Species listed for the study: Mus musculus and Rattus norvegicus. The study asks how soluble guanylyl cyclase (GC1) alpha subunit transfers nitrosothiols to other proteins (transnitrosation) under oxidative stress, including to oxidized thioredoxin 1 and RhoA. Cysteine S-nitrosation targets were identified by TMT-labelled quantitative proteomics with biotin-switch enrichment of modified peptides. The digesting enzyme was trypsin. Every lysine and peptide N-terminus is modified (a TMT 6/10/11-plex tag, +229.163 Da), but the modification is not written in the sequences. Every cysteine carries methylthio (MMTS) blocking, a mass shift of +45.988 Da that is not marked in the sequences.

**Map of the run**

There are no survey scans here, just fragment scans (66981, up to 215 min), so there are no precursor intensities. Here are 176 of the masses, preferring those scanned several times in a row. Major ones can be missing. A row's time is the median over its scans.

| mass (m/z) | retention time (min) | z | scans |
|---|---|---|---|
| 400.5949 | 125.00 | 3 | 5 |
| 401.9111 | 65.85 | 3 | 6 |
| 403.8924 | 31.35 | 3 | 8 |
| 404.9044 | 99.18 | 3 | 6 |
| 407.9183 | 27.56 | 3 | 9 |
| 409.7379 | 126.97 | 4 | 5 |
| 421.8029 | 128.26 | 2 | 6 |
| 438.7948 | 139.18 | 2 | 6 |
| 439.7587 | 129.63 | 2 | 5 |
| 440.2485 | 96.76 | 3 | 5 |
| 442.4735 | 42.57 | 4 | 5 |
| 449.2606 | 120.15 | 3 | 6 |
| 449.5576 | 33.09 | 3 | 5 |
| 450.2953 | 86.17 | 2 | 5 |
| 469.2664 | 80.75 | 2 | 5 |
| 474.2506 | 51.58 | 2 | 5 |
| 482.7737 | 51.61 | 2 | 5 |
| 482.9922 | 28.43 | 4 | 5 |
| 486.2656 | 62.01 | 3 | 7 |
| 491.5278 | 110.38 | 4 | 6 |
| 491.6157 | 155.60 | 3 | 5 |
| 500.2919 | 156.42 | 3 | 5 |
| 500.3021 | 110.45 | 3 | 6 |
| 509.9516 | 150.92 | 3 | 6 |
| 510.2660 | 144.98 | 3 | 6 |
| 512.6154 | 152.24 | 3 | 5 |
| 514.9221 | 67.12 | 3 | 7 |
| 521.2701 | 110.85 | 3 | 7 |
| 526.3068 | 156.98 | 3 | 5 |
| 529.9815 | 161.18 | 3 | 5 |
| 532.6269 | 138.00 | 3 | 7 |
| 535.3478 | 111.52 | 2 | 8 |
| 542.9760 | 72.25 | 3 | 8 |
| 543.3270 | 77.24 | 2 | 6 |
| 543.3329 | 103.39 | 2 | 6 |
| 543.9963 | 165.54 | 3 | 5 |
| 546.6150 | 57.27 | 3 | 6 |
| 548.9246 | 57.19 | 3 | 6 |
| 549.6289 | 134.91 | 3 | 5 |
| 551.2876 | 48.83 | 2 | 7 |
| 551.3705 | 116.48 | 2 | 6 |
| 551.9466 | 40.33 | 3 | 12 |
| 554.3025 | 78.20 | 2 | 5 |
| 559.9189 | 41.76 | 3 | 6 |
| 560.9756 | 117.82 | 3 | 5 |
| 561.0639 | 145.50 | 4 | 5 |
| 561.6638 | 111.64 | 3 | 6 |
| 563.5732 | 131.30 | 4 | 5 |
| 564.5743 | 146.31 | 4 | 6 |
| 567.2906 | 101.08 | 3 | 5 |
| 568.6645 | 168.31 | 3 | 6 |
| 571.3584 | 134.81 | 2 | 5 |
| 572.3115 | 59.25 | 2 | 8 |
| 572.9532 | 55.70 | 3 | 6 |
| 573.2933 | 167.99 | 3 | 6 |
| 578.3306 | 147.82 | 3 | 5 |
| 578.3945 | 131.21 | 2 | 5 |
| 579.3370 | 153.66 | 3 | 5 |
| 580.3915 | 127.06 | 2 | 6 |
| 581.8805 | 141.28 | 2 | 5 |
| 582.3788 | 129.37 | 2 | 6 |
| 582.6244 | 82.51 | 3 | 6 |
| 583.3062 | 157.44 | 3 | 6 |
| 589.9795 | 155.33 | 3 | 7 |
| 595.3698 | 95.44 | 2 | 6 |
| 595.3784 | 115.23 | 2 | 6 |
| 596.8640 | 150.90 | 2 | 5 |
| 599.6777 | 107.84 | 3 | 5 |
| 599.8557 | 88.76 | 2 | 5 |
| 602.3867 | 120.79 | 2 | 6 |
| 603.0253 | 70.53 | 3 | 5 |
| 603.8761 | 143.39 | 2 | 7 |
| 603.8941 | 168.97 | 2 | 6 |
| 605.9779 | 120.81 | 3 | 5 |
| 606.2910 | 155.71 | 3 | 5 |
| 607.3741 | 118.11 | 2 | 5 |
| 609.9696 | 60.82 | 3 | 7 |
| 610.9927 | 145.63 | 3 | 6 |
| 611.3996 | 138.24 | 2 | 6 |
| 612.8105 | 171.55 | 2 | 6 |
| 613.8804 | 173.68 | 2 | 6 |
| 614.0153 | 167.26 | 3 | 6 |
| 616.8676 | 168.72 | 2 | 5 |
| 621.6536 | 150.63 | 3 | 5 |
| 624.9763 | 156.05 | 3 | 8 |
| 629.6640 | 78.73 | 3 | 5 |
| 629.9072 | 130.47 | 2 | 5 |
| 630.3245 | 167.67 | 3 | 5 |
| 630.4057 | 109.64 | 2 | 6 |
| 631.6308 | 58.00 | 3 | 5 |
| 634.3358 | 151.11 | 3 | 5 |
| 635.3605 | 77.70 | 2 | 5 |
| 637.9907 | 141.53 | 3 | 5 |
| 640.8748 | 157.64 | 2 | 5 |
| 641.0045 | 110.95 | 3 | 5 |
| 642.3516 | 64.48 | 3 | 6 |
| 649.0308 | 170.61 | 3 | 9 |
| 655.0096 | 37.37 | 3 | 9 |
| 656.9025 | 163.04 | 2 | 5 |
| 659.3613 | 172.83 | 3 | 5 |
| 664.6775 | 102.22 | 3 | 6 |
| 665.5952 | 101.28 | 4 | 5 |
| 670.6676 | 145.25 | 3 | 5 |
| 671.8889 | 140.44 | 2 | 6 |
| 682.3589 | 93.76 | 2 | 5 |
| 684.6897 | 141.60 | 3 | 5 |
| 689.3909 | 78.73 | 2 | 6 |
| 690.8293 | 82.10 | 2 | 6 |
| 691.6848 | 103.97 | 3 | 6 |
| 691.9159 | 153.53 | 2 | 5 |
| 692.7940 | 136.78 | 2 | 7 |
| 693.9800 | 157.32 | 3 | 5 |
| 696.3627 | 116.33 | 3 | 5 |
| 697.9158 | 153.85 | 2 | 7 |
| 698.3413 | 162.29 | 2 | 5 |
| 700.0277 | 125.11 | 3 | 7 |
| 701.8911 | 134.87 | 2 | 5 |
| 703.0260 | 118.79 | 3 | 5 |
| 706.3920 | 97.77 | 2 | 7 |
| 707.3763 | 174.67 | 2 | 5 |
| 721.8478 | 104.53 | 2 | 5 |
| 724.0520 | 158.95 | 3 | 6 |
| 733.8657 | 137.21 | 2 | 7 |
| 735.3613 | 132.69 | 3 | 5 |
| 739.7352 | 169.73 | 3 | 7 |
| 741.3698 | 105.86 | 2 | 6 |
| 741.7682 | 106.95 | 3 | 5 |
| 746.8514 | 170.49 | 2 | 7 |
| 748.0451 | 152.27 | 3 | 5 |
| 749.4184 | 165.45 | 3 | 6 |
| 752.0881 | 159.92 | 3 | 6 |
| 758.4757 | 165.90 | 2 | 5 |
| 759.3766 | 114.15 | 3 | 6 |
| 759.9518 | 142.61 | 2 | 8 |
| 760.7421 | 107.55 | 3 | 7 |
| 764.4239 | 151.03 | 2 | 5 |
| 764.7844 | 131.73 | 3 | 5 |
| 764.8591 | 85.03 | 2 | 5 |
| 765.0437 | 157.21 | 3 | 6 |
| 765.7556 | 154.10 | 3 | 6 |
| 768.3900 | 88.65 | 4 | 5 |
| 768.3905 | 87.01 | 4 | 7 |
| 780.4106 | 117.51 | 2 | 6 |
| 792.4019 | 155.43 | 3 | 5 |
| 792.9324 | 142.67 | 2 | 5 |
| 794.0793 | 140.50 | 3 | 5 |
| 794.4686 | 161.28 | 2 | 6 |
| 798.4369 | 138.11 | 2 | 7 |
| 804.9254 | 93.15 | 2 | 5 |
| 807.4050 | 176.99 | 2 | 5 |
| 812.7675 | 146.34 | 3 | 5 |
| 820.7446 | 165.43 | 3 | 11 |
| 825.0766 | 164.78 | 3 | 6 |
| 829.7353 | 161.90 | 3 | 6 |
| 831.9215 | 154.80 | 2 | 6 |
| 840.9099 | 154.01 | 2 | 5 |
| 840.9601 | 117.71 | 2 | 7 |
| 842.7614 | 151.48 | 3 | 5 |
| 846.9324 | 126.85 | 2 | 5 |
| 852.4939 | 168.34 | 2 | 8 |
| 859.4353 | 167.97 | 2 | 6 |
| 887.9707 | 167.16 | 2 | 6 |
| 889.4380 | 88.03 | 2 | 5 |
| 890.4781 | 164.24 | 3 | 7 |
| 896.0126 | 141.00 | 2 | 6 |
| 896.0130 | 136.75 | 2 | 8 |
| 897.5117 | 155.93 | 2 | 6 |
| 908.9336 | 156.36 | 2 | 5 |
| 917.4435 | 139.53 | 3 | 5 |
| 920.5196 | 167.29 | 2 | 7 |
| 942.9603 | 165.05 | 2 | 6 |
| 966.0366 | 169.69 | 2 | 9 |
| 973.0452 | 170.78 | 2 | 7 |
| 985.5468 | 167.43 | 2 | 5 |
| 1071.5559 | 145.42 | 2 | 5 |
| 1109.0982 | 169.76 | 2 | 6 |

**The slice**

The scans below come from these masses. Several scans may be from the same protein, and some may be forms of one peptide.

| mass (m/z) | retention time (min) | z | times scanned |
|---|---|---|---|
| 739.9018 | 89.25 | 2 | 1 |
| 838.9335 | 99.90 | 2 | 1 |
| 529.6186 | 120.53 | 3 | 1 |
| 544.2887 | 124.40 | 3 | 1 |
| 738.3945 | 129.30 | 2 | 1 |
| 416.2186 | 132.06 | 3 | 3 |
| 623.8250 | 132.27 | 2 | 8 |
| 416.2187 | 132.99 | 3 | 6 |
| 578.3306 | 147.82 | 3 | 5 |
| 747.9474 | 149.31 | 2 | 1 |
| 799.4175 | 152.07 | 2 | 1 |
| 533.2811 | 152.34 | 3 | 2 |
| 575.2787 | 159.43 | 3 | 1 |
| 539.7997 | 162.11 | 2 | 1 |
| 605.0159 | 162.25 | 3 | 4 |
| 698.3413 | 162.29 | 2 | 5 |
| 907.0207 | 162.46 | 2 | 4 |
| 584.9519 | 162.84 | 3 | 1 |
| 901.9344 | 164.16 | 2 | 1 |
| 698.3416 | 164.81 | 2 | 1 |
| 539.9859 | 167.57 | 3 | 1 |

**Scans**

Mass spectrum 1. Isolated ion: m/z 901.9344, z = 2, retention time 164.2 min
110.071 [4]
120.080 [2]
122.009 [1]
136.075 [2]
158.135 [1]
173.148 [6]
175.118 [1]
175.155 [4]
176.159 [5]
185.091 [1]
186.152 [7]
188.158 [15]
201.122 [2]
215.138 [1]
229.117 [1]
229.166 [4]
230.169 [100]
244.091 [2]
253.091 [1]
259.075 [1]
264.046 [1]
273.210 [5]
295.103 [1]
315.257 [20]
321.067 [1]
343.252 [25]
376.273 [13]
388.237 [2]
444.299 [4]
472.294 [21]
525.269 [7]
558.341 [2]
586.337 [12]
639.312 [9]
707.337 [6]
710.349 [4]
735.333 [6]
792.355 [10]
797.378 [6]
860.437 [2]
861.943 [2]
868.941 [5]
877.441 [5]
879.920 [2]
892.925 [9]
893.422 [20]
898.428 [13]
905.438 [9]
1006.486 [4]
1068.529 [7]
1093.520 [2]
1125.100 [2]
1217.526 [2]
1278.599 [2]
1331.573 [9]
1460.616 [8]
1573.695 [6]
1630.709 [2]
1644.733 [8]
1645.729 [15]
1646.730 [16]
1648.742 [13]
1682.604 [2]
Peak identities:
215.138: int. IT
230.169: tag ion
244.091: int. EN
264.046: int. NC
315.257: a1
321.067: int. NCG
343.252: b1
376.273: y1
444.299: a2
472.294: b2
525.269: y2
558.341: a3
586.337: b3
639.312: y3
707.337: a4
710.349: y4
735.333: b4
792.355: b5
797.378: y5
877.441: a6
892.925: p-H2O++
893.422: p-NH3++
898.428: y6
905.438: b6
1006.486: b7
1068.529: y8
1093.520: b8
1217.526: y9
1278.599: b10
1331.573: y10
1460.616: y11
Rank 1: LENCGITSANCK (99%)
Protein: Ribonuclease inhibitor (Rnh1, P29315, Rattus norvegicus)

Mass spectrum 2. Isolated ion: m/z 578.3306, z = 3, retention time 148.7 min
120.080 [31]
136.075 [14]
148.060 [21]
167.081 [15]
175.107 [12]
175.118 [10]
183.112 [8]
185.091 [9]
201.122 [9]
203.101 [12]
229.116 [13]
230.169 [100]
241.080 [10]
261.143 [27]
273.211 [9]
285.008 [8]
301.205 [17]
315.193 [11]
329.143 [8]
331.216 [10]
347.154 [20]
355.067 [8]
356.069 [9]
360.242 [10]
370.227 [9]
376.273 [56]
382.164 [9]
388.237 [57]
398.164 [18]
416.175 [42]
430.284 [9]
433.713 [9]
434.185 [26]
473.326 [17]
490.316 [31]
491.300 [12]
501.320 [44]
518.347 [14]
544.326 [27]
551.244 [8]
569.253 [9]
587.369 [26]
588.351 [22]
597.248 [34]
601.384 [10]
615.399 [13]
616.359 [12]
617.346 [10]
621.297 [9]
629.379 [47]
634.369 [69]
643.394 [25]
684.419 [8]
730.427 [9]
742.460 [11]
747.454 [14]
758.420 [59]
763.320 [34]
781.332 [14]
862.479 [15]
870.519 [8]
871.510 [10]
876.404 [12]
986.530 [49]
Peak identities:
183.112: int. SL-H2O
201.122: int. SL
229.116: int. LD
230.169: tag ion
273.211: a1
301.205: b1
360.242: a2
370.227: b2-H2O
376.273: y1
388.237: b2
473.326: a3
490.316: y2
501.320: b3
601.384: a4
616.359: y4-H2O
617.346: y4-NH3
629.379: b4
634.369: y4
730.427: y5-NH3
747.454: y5
758.420: b5
862.479: y6
871.510: b6
986.530: b7
Rank 1: ASLQELDLGSNK (99%)
Protein: Ribonuclease inhibitor (Rnh1, P29315, Rattus norvegicus)

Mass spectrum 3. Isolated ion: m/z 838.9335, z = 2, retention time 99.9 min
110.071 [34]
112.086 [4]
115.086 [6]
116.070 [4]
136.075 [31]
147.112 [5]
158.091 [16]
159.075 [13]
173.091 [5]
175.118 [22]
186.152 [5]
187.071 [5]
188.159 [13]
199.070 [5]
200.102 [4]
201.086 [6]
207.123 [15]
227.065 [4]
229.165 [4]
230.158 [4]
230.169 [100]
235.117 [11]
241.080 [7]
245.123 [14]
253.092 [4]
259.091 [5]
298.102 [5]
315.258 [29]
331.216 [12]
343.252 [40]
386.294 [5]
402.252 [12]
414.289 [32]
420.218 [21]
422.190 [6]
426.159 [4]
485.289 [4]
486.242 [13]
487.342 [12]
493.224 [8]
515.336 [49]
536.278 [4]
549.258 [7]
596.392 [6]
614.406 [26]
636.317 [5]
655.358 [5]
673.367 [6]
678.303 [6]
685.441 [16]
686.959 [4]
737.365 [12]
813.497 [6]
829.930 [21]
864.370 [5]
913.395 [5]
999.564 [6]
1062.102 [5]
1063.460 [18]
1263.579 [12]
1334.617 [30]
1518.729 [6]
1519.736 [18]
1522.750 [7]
Peak identities:
112.086: immonium R-NH3
158.091: y1-NH3
159.075: int. SA
173.091: int. AT
175.118: y1
187.071: int. GE
200.102: int. AQ
230.169: tag ion
241.080: int. EE-H2O
245.123: y2-NH3
259.091: int. EE
315.258: a1
343.252: b1
386.294: a2
414.289: b2
420.218: y4
487.342: a3
515.336: b3
549.258: y5
596.392: b4-H2O
614.406: b4
678.303: y6
685.441: b5
813.497: b6
829.930: p-H2O++
864.370: y8
999.564: b8
1063.460: y10
1263.579: y12
1334.617: y13
Rank 1: LATVAQGEEESASR (99%)
Protein: GRIP and coiled-coil domain-containing protein 2 (Gcc2, D3ZZL9, Rattus norvegicus)

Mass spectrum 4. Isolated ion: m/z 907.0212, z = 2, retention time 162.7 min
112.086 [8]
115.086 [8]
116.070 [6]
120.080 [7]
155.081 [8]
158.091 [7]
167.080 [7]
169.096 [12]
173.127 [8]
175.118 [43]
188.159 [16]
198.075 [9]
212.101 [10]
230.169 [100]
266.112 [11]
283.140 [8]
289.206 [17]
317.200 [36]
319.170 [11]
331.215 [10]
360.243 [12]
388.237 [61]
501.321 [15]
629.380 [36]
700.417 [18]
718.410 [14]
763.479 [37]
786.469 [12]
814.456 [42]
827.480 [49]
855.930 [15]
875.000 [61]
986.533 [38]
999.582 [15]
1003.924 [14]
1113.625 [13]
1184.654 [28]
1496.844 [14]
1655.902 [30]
Peak identities:
112.086: immonium R-NH3
158.091: y1-NH3
169.096: int. PA
175.118: y1
212.101: int. NP
230.169: tag ion
283.140: int. ANP
289.206: a1
317.200: b1
360.243: a2
388.237: b2
501.321: b3
629.380: b4
700.417: b5
718.410: y6
786.469: a6
814.456: b6
999.582: y9
1113.625: y10
1184.654: y11
1496.844: y14
Rank 1: SAIQANPALTELSLR (99%)
Protein: Ribonuclease inhibitor (Rnh1, P29315, Rattus norvegicus)

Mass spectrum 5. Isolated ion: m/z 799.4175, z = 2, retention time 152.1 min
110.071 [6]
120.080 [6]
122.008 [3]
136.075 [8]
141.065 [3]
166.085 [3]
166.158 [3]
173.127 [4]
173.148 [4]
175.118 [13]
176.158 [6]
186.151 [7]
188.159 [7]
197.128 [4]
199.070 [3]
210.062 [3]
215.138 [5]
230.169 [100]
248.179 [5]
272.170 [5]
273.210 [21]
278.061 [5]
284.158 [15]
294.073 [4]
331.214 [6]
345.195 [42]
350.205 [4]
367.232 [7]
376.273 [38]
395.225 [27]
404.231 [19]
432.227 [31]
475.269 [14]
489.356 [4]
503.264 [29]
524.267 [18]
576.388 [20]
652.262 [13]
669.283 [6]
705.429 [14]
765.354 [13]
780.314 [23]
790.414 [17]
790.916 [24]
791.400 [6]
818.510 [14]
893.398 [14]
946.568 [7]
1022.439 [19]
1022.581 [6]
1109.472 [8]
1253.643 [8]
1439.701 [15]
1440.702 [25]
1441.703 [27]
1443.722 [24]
Peak identities:
230.169: tag ion
278.061: int. CQ
345.195: b1
376.273: y1
404.231: a2
432.227: b2
475.269: a3
489.356: y2
503.264: b3
576.388: y3
652.262: b4
705.429: y4
780.314: b5
790.414: p-H2O++
790.916: p-H2O++ isotope
818.510: y5
893.398: b6
946.568: y6
1022.439: b7
1109.472: b8
1253.643: y9
Rank 1: DSACQLESLK (99%)
Protein: Ribonuclease inhibitor (Rnh1, P29315, Rattus norvegicus)

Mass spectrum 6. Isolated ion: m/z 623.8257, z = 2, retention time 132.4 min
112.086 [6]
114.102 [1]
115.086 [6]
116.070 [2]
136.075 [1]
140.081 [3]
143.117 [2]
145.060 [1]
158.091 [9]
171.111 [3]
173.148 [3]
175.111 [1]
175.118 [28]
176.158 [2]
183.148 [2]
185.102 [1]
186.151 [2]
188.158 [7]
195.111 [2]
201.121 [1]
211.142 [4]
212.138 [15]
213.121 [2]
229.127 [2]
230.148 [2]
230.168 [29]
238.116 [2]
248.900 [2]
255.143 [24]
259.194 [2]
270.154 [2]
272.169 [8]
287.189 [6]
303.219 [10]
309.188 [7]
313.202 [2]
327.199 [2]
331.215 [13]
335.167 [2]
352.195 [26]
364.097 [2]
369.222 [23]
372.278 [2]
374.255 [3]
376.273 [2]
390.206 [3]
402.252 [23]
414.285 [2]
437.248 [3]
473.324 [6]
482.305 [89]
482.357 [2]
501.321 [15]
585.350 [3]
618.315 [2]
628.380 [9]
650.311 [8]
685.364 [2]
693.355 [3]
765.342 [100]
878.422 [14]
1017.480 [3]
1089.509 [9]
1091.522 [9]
Peak identities:
112.086: immonium R-NH3
143.117: int. AV-CO
158.091: y1-NH3
171.111: int. AV
175.118: y1
183.148: int. IP-CO
195.111: int. PP
211.142: int. IP
230.168: tag ion
255.143: y2-NH3
272.169: y2
303.219: a1
331.215: b1
352.195: y3-NH3
364.097: int. VCD
369.222: y3
374.255: a2
402.252: b2
473.324: a3
482.305: y4
501.321: b3
650.311: b4
765.342: b5
878.422: b6
Rank 1: TAVCDIPPR (99%)
Protein: Tubulin beta-4B chain (Tubb4b, Q6P9T8, Rattus norvegicus) (or a close relative)

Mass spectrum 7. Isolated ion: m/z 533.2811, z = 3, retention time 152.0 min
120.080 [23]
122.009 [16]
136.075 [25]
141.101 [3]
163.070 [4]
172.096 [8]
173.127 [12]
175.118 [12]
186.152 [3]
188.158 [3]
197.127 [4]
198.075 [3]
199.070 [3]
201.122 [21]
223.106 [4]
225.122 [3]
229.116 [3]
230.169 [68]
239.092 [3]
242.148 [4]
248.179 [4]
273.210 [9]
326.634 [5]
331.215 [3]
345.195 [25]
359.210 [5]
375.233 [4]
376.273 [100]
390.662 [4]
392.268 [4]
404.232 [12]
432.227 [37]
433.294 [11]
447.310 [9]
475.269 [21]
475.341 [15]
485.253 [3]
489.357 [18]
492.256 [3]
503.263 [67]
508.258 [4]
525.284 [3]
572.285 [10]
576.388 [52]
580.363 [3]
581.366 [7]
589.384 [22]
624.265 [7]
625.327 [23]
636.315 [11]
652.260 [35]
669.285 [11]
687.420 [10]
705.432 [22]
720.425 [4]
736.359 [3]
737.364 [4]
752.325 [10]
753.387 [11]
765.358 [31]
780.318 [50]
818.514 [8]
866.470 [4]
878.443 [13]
Same neutral mass as scan 5, in a different charge state and at about the same time. Shared peaks include that scan's b3, b4, b5, y1, y2, y3, y4 and y5.
Peak identities:
173.127: int. SL-CO
201.122: int. SL
230.169: tag ion
242.148: int. QL
345.195: b1
376.273: y1
404.232: a2
432.227: b2
475.269: a3
485.253: b3-H2O
489.357: y2
503.263: b3
576.388: y3
624.265: a4
652.260: b4
687.420: y4-H2O
705.432: y4
752.325: a5
780.318: b5
818.514: y5
Rank 1: DSACQLESLK (99%)
Protein: Ribonuclease inhibitor (Rnh1, P29315, Rattus norvegicus)

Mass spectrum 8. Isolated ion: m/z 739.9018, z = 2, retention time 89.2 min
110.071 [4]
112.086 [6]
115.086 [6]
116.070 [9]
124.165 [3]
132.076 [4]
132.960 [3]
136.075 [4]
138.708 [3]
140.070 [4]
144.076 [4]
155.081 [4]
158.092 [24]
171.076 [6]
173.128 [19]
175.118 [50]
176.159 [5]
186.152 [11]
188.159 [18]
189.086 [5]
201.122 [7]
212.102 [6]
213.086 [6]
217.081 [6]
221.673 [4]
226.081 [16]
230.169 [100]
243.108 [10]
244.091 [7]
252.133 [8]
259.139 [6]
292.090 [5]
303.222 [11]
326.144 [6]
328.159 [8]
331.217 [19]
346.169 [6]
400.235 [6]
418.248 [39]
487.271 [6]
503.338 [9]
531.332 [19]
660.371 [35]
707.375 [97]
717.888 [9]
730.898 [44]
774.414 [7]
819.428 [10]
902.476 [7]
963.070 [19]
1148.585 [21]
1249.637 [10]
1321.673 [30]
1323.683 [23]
Peak identities:
112.086: immonium R-NH3
158.092: y1-NH3
175.118: y1
230.169: tag ion
259.139: y2-NH3
303.222: a1
331.217: b1
346.169: y3-NH3
400.235: b2-H2O
418.248: b2
503.338: a3
531.332: b3
660.371: b4
730.898: p-H2O++
774.414: b5
819.428: y7
902.476: b6
1148.585: y10
Rank 1: TSLENQTLSTR (99%)
Protein: GRIP and coiled-coil domain-containing protein 2 (Gcc2, D3ZZL9, Rattus norvegicus)

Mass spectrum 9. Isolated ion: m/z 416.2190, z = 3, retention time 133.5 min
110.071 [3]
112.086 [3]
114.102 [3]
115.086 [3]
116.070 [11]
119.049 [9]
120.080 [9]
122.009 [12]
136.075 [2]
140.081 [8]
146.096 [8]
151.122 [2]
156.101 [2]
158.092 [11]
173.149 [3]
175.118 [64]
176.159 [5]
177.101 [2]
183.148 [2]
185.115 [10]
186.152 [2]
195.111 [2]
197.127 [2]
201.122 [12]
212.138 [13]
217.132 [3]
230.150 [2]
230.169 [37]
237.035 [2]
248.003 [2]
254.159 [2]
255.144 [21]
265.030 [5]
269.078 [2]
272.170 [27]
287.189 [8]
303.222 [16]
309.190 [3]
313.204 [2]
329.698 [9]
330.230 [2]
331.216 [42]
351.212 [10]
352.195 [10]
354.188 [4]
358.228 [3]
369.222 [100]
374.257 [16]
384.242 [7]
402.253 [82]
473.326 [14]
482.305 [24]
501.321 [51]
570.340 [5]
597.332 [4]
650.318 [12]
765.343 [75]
Same neutral mass as scan 6, at another charge. Recurring here: that scan's b2, b3, b4, b5, y1, y2, y3 and y4.
Peak identities:
112.086: immonium R-NH3
158.092: y1-NH3
175.118: y1
185.115: y3++
195.111: int. PP
230.169: tag ion
237.035: int. CD-CO
254.159: y2-H2O
255.144: y2-NH3
265.030: int. CD
272.170: y2
303.222: a1
331.216: b1
351.212: y3-H2O
352.195: y3-NH3
369.222: y3
374.257: a2
384.242: b2-H2O
402.253: b2
473.326: a3
482.305: y4
501.321: b3
597.332: y5
650.318: b4
765.343: b5
Rank 1: TAVCDIPPR (99%)
Protein: Tubulin beta-4B chain (Tubb4b, Q6P9T8, Rattus norvegicus) (or a close relative)

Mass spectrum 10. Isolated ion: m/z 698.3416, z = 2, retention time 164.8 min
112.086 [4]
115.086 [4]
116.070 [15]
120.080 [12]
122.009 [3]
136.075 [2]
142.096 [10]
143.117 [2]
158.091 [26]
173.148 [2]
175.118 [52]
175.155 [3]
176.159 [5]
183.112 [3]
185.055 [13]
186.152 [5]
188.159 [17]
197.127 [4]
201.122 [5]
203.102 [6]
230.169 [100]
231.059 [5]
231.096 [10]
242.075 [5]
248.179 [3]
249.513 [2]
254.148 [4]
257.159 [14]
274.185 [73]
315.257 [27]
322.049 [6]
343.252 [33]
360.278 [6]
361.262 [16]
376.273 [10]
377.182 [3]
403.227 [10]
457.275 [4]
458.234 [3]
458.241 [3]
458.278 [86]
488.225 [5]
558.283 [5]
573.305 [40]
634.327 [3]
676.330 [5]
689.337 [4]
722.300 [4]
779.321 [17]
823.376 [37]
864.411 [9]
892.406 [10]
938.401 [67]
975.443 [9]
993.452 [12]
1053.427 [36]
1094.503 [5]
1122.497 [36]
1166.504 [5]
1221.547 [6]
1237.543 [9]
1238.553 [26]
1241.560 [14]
Peak identities:
112.086: immonium R-NH3
158.091: y1-NH3
175.118: y1
203.102: int. TE-CO
230.169: tag ion
231.059: int. DD
231.096: int. TE
257.159: y2-NH3
274.185: y2
315.257: a1
322.049: int. DCG
343.252: b1
403.227: y3
458.278: b2
573.305: b3
689.337: p-H2O++
722.300: b4
779.321: b5
823.376: y7
864.411: a6
892.406: b6
938.401: y8
975.443: b7-H2O
993.452: b7
1053.427: y9
1094.503: a8
1122.497: b8
Rank 1: LDDCGLTEVR (99%)
Protein: Ribonuclease inhibitor (Rnh1, P29315, Rattus norvegicus)

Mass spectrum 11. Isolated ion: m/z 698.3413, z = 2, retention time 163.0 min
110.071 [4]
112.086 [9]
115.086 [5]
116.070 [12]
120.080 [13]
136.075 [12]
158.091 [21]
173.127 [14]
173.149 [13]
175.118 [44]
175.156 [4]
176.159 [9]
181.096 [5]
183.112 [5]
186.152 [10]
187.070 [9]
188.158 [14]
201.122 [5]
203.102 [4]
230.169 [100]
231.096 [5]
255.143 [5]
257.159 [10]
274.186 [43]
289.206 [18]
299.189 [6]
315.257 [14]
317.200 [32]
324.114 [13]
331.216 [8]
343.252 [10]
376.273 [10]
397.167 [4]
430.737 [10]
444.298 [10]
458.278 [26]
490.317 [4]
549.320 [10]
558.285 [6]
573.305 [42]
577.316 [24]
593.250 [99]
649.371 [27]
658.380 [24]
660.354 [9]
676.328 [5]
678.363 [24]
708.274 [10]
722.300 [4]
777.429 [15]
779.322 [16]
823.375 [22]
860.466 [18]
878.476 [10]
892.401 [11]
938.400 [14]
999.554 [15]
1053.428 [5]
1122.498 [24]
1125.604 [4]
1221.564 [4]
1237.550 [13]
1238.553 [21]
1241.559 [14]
Same precursor as scan 10, but 2 min earlier. The peaks in common include that scan's b5, b6, b8, y1, y2, y7, y8 and y9.
Peak identities:
112.086: immonium R-NH3
158.091: y1-NH3
175.118: y1
230.169: tag ion
257.159: y2-NH3
274.186: y2
315.257: a1
343.252: b1
458.278: b2
573.305: b3
722.300: b4
779.322: b5
823.375: y7
892.401: b6
938.400: y8
1053.428: y9
1122.498: b8
1221.564: b9
Rank 1: LDDCGLTEVR (99%)
Protein: Ribonuclease inhibitor (Rnh1, P29315, Rattus norvegicus)

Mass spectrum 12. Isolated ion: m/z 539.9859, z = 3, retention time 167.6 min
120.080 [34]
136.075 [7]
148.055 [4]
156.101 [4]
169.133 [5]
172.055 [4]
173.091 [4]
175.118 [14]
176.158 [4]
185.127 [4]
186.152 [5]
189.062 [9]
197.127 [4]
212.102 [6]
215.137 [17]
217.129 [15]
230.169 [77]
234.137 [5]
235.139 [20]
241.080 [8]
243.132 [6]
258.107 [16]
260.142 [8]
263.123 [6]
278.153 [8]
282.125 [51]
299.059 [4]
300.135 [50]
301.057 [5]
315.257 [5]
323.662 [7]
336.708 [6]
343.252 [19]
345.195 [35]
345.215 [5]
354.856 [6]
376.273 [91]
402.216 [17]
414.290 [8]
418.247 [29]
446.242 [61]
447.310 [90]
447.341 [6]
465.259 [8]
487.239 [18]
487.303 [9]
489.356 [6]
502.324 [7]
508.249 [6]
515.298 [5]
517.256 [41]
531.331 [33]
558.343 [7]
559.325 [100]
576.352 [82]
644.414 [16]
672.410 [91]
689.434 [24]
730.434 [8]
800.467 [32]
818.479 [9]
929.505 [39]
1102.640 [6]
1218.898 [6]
Peak identities:
197.127: int. TL-H2O
215.137: int. TL
230.169: tag ion
243.132: int. EL
258.107: int. QE
336.708: y4-NH3++
345.195: b1
376.273: y1
418.247: a2
446.242: b2
447.310: y2
465.259: y6-NH3++
531.331: a3
558.343: y3-H2O
559.325: b3
576.352: y3
644.414: a4
672.410: b4
689.434: y4
800.467: b5
818.479: y5
929.505: b6
Rank 1: DTLLQELEAK (99%)
Protein: GRIP and coiled-coil domain-containing protein 2 (Gcc2, D3ZZL9, Rattus norvegicus)

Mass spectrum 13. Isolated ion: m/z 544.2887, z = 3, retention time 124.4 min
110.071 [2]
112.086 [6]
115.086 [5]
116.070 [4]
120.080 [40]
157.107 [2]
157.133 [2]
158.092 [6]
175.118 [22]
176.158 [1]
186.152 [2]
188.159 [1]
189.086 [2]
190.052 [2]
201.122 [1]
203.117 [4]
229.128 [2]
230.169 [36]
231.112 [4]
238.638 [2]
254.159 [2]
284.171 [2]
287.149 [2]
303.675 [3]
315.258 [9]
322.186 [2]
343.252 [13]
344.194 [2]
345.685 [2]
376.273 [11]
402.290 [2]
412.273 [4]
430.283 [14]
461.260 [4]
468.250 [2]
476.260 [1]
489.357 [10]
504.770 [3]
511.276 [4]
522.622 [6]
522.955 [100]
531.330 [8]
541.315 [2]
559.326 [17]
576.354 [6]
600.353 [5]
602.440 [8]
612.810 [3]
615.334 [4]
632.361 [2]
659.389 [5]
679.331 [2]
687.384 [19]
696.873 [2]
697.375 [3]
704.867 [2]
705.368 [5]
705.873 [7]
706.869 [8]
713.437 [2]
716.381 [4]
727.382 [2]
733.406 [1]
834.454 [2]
Peak identities:
112.086: immonium R-NH3
120.080: immonium F
157.107: y1-H2O
158.092: y1-NH3
175.118: y1
230.169: tag ion
315.258: a1
343.252: b1
402.290: a2
412.273: b2-H2O
430.283: b2
461.260: y3-NH3
522.955: p-CH4SO+++
531.330: a3
541.315: b3-H2O
559.326: b3
632.361: y5-CH4SO
659.389: a4
679.331: y5-NH3
687.384: b4
733.406: y6-CH4SO
834.454: b5
Rank 1: ISEQFTAM[+15.9949]FRR (99%)
Protein: Tubulin beta-4B chain (Tubb4b, Q6P9T8, Rattus norvegicus) (or a close relative)

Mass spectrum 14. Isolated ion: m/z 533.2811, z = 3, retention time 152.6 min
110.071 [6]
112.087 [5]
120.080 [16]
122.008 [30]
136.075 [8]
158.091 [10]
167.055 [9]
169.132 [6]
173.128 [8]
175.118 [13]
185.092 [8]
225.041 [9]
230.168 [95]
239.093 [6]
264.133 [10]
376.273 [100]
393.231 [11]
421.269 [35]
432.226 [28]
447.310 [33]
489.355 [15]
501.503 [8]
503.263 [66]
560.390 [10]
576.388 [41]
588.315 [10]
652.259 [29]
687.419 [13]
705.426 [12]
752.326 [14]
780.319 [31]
The same precursor as scan 7. Recurring here: that scan's b2, b3, b4, b5, y1, y2, y3 and y4.
Peak identities:
230.168: tag ion
376.273: y1
432.226: b2
489.355: y2
503.263: b3
576.388: y3
652.259: b4
687.419: y4-H2O
705.426: y4
752.326: a5
780.319: b5
Rank 1: DSACQLESLK (99%)
Protein: Ribonuclease inhibitor (Rnh1, P29315, Rattus norvegicus)

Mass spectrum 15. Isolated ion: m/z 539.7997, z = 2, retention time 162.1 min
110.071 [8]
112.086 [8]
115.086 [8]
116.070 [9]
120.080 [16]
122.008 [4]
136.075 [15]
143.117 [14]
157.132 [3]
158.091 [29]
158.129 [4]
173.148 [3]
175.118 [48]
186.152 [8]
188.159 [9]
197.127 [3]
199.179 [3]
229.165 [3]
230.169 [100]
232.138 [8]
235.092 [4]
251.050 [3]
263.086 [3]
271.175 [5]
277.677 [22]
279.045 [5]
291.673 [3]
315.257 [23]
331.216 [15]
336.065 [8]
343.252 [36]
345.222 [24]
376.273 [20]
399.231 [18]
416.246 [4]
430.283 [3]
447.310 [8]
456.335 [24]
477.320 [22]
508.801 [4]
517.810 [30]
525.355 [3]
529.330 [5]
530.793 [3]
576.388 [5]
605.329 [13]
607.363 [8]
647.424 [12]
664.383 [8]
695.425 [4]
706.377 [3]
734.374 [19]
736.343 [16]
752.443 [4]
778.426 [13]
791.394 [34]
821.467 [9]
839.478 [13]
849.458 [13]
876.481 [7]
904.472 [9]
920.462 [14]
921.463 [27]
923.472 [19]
Peak identities:
112.086: immonium R-NH3
158.091: y1-NH3
175.118: y1
230.169: tag ion
271.175: y2-NH3
315.257: a1
336.065: int. CEG
343.252: b1
345.222: y3
456.335: b2
530.793: p-H2O++
605.329: b3
706.377: a4
734.374: b4
736.343: y6
791.394: b5
876.481: a6
904.472: b6
Rank 1: LLCEGLR (95%)
Protein: Ribonuclease inhibitor (Rnh1, P29315, Rattus norvegicus)

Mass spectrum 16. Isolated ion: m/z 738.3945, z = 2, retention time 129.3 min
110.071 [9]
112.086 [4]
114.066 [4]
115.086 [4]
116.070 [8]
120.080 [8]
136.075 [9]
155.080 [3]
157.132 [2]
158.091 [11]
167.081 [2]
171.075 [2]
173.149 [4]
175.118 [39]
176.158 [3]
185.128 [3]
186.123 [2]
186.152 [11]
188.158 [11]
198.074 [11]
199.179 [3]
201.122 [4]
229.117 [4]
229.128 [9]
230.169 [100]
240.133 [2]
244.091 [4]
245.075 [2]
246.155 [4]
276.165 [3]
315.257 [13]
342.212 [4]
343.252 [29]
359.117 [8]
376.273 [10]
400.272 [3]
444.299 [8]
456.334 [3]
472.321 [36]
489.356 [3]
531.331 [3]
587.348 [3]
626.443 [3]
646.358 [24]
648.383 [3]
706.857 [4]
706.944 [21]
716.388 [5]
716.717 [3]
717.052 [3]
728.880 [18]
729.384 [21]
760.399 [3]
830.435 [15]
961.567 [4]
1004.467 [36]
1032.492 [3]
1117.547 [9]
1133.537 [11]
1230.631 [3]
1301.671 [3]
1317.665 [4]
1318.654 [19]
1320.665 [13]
Peak identities:
112.086: immonium R-NH3
157.132: int. LA-CO
158.091: y1-NH3
175.118: y1
185.128: int. LA
201.122: int. DL-CO
229.117: int. DL
229.128: y2-NH3
230.169: tag ion
244.091: int. NE
245.075: int. ED
246.155: y2
315.257: a1
342.212: y3-NH3
343.252: b1
359.117: int. DNE
444.299: b2
472.321: y4
531.331: b3
587.348: y5
646.358: b4
716.388: y6
729.384: p-H2O++
760.399: b5
830.435: y7
1004.467: b7
1032.492: y9
1117.547: b8
1133.537: y10
1230.631: b9
1301.671: b10
Rank 1: LTSDNEDLLAR (99%)
Protein: GRIP and coiled-coil domain-containing protein 2 (Gcc2, D3ZZL9, Rattus norvegicus)

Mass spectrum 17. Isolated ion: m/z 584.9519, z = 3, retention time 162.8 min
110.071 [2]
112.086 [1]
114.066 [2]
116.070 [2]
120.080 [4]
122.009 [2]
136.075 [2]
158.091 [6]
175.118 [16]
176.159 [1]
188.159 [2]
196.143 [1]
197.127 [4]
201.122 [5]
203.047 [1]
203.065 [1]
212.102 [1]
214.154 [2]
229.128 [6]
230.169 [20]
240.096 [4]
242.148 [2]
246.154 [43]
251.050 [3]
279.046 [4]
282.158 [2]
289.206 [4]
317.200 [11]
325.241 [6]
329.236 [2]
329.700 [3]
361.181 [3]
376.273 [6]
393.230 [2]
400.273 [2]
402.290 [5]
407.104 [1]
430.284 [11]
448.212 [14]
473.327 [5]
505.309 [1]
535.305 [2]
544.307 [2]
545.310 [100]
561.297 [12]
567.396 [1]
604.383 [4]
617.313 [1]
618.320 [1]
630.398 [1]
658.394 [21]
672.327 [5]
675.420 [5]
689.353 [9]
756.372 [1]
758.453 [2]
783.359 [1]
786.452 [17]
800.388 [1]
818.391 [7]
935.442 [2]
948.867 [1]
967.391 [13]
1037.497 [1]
Peak identities:
112.086: immonium R-NH3
158.091: y1-NH3
175.118: y1
201.122: int. LS
203.065: int. SD
214.154: int. IQ-CO
229.128: y2-NH3
230.169: tag ion
242.148: int. IQ
246.154: y2
251.050: int. CE-CO
279.046: int. CE
289.206: a1
317.200: b1
361.181: y3
402.290: a2
407.104: int. QCE
430.284: b2
448.212: y4
545.310: b3
561.297: y5
630.398: a4
658.394: b4
672.327: y6-NH3
689.353: y6
758.453: a5
786.452: b5
800.388: y7-H2O
818.391: y7
935.442: b6
967.391: y8
Rank 1: SLDIQCEQLSDAR (99%)
Protein: Ribonuclease inhibitor (Rnh1, P29315, Rattus norvegicus)

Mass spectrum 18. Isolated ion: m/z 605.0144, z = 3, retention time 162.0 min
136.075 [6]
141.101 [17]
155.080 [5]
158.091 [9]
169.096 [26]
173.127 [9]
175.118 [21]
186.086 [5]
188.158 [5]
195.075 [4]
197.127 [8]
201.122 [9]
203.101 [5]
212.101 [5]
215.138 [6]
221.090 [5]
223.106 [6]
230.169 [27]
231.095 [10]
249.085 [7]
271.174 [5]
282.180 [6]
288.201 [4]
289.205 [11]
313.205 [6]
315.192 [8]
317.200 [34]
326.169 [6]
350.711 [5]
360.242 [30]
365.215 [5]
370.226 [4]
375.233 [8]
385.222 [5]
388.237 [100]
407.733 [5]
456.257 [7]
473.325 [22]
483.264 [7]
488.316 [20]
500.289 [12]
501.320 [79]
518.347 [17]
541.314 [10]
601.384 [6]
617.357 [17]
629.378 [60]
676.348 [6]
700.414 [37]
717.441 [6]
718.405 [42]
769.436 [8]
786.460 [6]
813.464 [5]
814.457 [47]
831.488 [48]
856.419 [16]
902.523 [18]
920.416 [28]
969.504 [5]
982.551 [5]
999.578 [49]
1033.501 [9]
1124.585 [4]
Same neutral mass as scan 4, in a different charge state. Shared peaks include that scan's b2, b3, b4, b5, b6, y1, y6 and y9.
Peak identities:
141.101: int. PA-CO
158.091: y1-NH3
169.096: int. PA
173.127: int. LS-CO
175.118: y1
186.086: int. AN
197.127: int. LT-H2O
201.122: int. LS
203.101: int. TE-CO
212.101: int. NP
215.138: int. LT
230.169: tag ion
231.095: int. TE
271.174: y2-NH3
282.180: int. PAL
288.201: y2
289.205: a1
317.200: b1
360.242: a2
370.226: b2-H2O
375.233: y3
388.237: b2
407.733: y7-NH3++
473.325: a3
488.316: y4
500.289: y9++
501.320: b3
601.384: a4
617.357: y5
629.378: b4
700.414: b5
718.405: y6
786.460: a6
814.457: b6
831.488: y7
902.523: y8
982.551: b8
999.578: y9
Rank 1: SAIQANPALTELSLR (99%)
Protein: Ribonuclease inhibitor (Rnh1, P29315, Rattus norvegicus)

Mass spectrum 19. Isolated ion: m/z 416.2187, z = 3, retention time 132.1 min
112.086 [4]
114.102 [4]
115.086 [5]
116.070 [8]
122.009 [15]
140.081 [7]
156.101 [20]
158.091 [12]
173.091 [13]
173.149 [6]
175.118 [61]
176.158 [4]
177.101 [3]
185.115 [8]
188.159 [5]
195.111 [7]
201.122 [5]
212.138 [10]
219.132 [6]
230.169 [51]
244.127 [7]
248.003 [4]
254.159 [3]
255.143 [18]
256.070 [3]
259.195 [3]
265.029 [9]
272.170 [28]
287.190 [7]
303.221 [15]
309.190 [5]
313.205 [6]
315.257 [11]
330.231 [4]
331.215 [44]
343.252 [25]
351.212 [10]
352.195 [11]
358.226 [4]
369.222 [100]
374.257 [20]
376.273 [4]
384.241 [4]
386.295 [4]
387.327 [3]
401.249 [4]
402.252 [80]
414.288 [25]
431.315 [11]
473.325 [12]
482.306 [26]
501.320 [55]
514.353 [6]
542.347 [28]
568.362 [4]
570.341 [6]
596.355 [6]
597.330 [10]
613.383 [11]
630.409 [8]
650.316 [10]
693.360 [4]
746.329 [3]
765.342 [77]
The same precursor as scan 9. The peaks in common include scan 9's b4, b5, y1, y2, y3, y3++, y4 and y5.
Peak identities:
112.086: immonium R-NH3
158.091: y1-NH3
175.118: y1
185.115: y3++
195.111: int. PP
230.169: tag ion
254.159: y2-H2O
255.143: y2-NH3
265.029: int. CD
272.170: y2
303.221: a1
331.215: b1
351.212: y3-H2O
352.195: y3-NH3
369.222: y3
374.257: a2
384.241: b2-H2O
402.252: b2
473.325: a3
482.306: y4
501.320: b3
597.330: y5
650.316: b4
746.329: y6
765.342: b5
Rank 1: TAVCDIPPR (99%)
Protein: Tubulin beta-4B chain (Tubb4b, Q6P9T8, Rattus norvegicus) (or a close relative)

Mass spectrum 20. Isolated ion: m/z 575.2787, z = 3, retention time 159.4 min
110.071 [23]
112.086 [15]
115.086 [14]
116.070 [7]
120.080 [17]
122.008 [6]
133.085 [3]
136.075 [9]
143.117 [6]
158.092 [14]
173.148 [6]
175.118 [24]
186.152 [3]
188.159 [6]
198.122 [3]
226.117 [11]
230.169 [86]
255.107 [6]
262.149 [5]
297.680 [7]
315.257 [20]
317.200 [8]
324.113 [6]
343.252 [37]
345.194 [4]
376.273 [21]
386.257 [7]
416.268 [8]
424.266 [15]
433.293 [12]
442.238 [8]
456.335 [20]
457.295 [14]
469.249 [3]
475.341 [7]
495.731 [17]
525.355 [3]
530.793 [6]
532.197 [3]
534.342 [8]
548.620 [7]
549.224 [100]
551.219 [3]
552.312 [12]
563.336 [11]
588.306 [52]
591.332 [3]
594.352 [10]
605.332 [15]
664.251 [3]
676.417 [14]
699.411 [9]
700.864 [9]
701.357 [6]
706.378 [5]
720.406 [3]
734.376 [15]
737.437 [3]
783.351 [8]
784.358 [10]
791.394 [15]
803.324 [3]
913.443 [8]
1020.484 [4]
Against scan 15, this peptide measures about 645.23 Da heavier. Recurring here: scan 15's b1, b2, b3, b4, b5 and y1.
Peak identities:
112.086: immonium R-NH3
158.092: y1-NH3
175.118: y1
198.122: int. PQ-CO
226.117: int. PQ
230.169: tag ion
315.257: a1
324.113: y2
343.252: b1
442.238: int. GLRD
456.335: b2
495.731: y8++
530.793: b7++
532.197: y4-NH3
549.224: y4
588.306: b8++
605.332: b3
664.251: y5
700.864: b10++
706.378: a4
734.376: b4
791.394: b5
803.324: y6-NH3
Rank 1: LLCEGLRDPQCR (99%)
Protein: Ribonuclease inhibitor (Rnh1, P29315, Rattus norvegicus)

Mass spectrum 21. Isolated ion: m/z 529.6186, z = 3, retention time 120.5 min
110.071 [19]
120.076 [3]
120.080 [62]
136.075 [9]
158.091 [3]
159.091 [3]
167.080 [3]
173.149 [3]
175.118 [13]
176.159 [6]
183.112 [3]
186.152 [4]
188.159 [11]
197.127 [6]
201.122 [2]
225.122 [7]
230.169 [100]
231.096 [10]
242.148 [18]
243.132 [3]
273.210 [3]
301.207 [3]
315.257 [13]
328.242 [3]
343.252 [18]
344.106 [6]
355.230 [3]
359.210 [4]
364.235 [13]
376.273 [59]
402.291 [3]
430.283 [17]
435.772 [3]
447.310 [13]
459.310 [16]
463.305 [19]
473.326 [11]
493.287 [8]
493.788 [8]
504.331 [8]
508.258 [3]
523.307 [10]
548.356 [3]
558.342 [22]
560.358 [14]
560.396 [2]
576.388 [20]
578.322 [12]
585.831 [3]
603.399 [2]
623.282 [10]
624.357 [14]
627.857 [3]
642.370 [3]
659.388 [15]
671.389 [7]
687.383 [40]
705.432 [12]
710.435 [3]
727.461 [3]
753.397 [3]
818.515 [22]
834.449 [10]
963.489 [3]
Peak identities:
120.080: immonium F
230.169: tag ion
315.257: a1
343.252: b1
376.273: y1
402.291: a2
430.283: b2
459.310: y2-CH4SO
523.307: y2
558.342: b3
560.358: y3-CH4SO
624.357: y3
659.388: a4
687.383: b4
753.397: y4
834.449: b5
963.489: b6
Rank 1: ISQEFETM[+15.9949]K (99%)
Protein: GRIP and coiled-coil domain-containing protein 2 (Gcc2, D3ZZL9, Rattus norvegicus)

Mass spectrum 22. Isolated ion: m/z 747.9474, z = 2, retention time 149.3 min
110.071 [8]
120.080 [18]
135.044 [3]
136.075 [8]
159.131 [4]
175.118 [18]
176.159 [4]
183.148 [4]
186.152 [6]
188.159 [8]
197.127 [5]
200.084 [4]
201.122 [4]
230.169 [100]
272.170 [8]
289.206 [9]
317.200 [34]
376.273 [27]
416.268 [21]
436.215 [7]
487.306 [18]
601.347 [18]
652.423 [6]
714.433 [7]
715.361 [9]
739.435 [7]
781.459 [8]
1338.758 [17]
Peak identities:
136.075: immonium Y
230.169: tag ion
289.206: a1
317.200: b1
376.273: y1
416.268: b2
487.306: b3
601.347: b4
652.423: y3
714.433: b5
739.435: p-NH3++
781.459: y4
Rank 1: SVANLEYLK (99%)
Protein: GRIP and coiled-coil domain-containing protein 2 (Gcc2, D3ZZL9, Rattus norvegicus)

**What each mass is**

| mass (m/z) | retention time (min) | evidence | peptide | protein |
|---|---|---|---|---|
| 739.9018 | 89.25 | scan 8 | TSLENQTLSTR | Gcc2 |
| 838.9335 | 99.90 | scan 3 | LATVAQGEEESASR | Gcc2 |
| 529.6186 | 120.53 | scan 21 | ISQEFETM[+15.9949]K | Gcc2 |
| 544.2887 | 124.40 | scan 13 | ISEQFTAM[+15.9949]FRR | Tubb4b (or a close relative) |
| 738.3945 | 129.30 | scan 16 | LTSDNEDLLAR | Gcc2 |
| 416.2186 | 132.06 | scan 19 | TAVCDIPPR | Tubb4b (or a close relative) |
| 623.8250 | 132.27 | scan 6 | TAVCDIPPR | Tubb4b (or a close relative) |
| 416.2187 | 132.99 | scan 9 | TAVCDIPPR | Tubb4b (or a close relative) |
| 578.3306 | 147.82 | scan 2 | ASLQELDLGSNK | Rnh1 |
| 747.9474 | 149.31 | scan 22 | SVANLEYLK | Gcc2 |
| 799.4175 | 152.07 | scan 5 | DSACQLESLK | Rnh1 |
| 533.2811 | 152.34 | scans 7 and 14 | DSACQLESLK | Rnh1 |
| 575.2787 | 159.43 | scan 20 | LLCEGLRDPQCR | Rnh1 |
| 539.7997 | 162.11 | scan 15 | LLCEGLR | Rnh1 |
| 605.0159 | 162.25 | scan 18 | SAIQANPALTELSLR | Rnh1 |
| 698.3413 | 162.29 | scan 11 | LDDCGLTEVR | Rnh1 |
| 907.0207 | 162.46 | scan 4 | SAIQANPALTELSLR | Rnh1 |
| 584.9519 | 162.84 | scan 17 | SLDIQCEQLSDAR | Rnh1 |
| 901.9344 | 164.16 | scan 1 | LENCGITSANCK | Rnh1 |
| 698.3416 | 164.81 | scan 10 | LDDCGLTEVR | Rnh1 |
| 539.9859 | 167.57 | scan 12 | DTLLQELEAK | Gcc2 |

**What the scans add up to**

- Scans 1, 2, 4, 5, 7, 10, 11, 14, 15, 17, 18 and 20: 8 peptides of Ribonuclease inhibitor (Rnh1, P29315, Rattus norvegicus). These scans cover residues 2-14, 30-39, 45-59, 127-138, 191-212 and 222-233 of its 456 residues.
- Scans 3, 8, 12, 16, 21 and 22: 6 peptides of GRIP and coiled-coil domain-containing protein 2 (Gcc2, D3ZZL9, Rattus norvegicus). These scans cover residues 496-504, 573-582, 861-871, 1055-1065, 1607-1615 and 1651-1664 of its 1679 residues.
- Scans 6, 9, 13 and 19: 2 peptides of Tubulin beta-4B chain (Tubb4b, Q6P9T8, Rattus norvegicus). These scans cover residues 351-359 and 381-391 of its 445 residues. Each could also come from a close relative.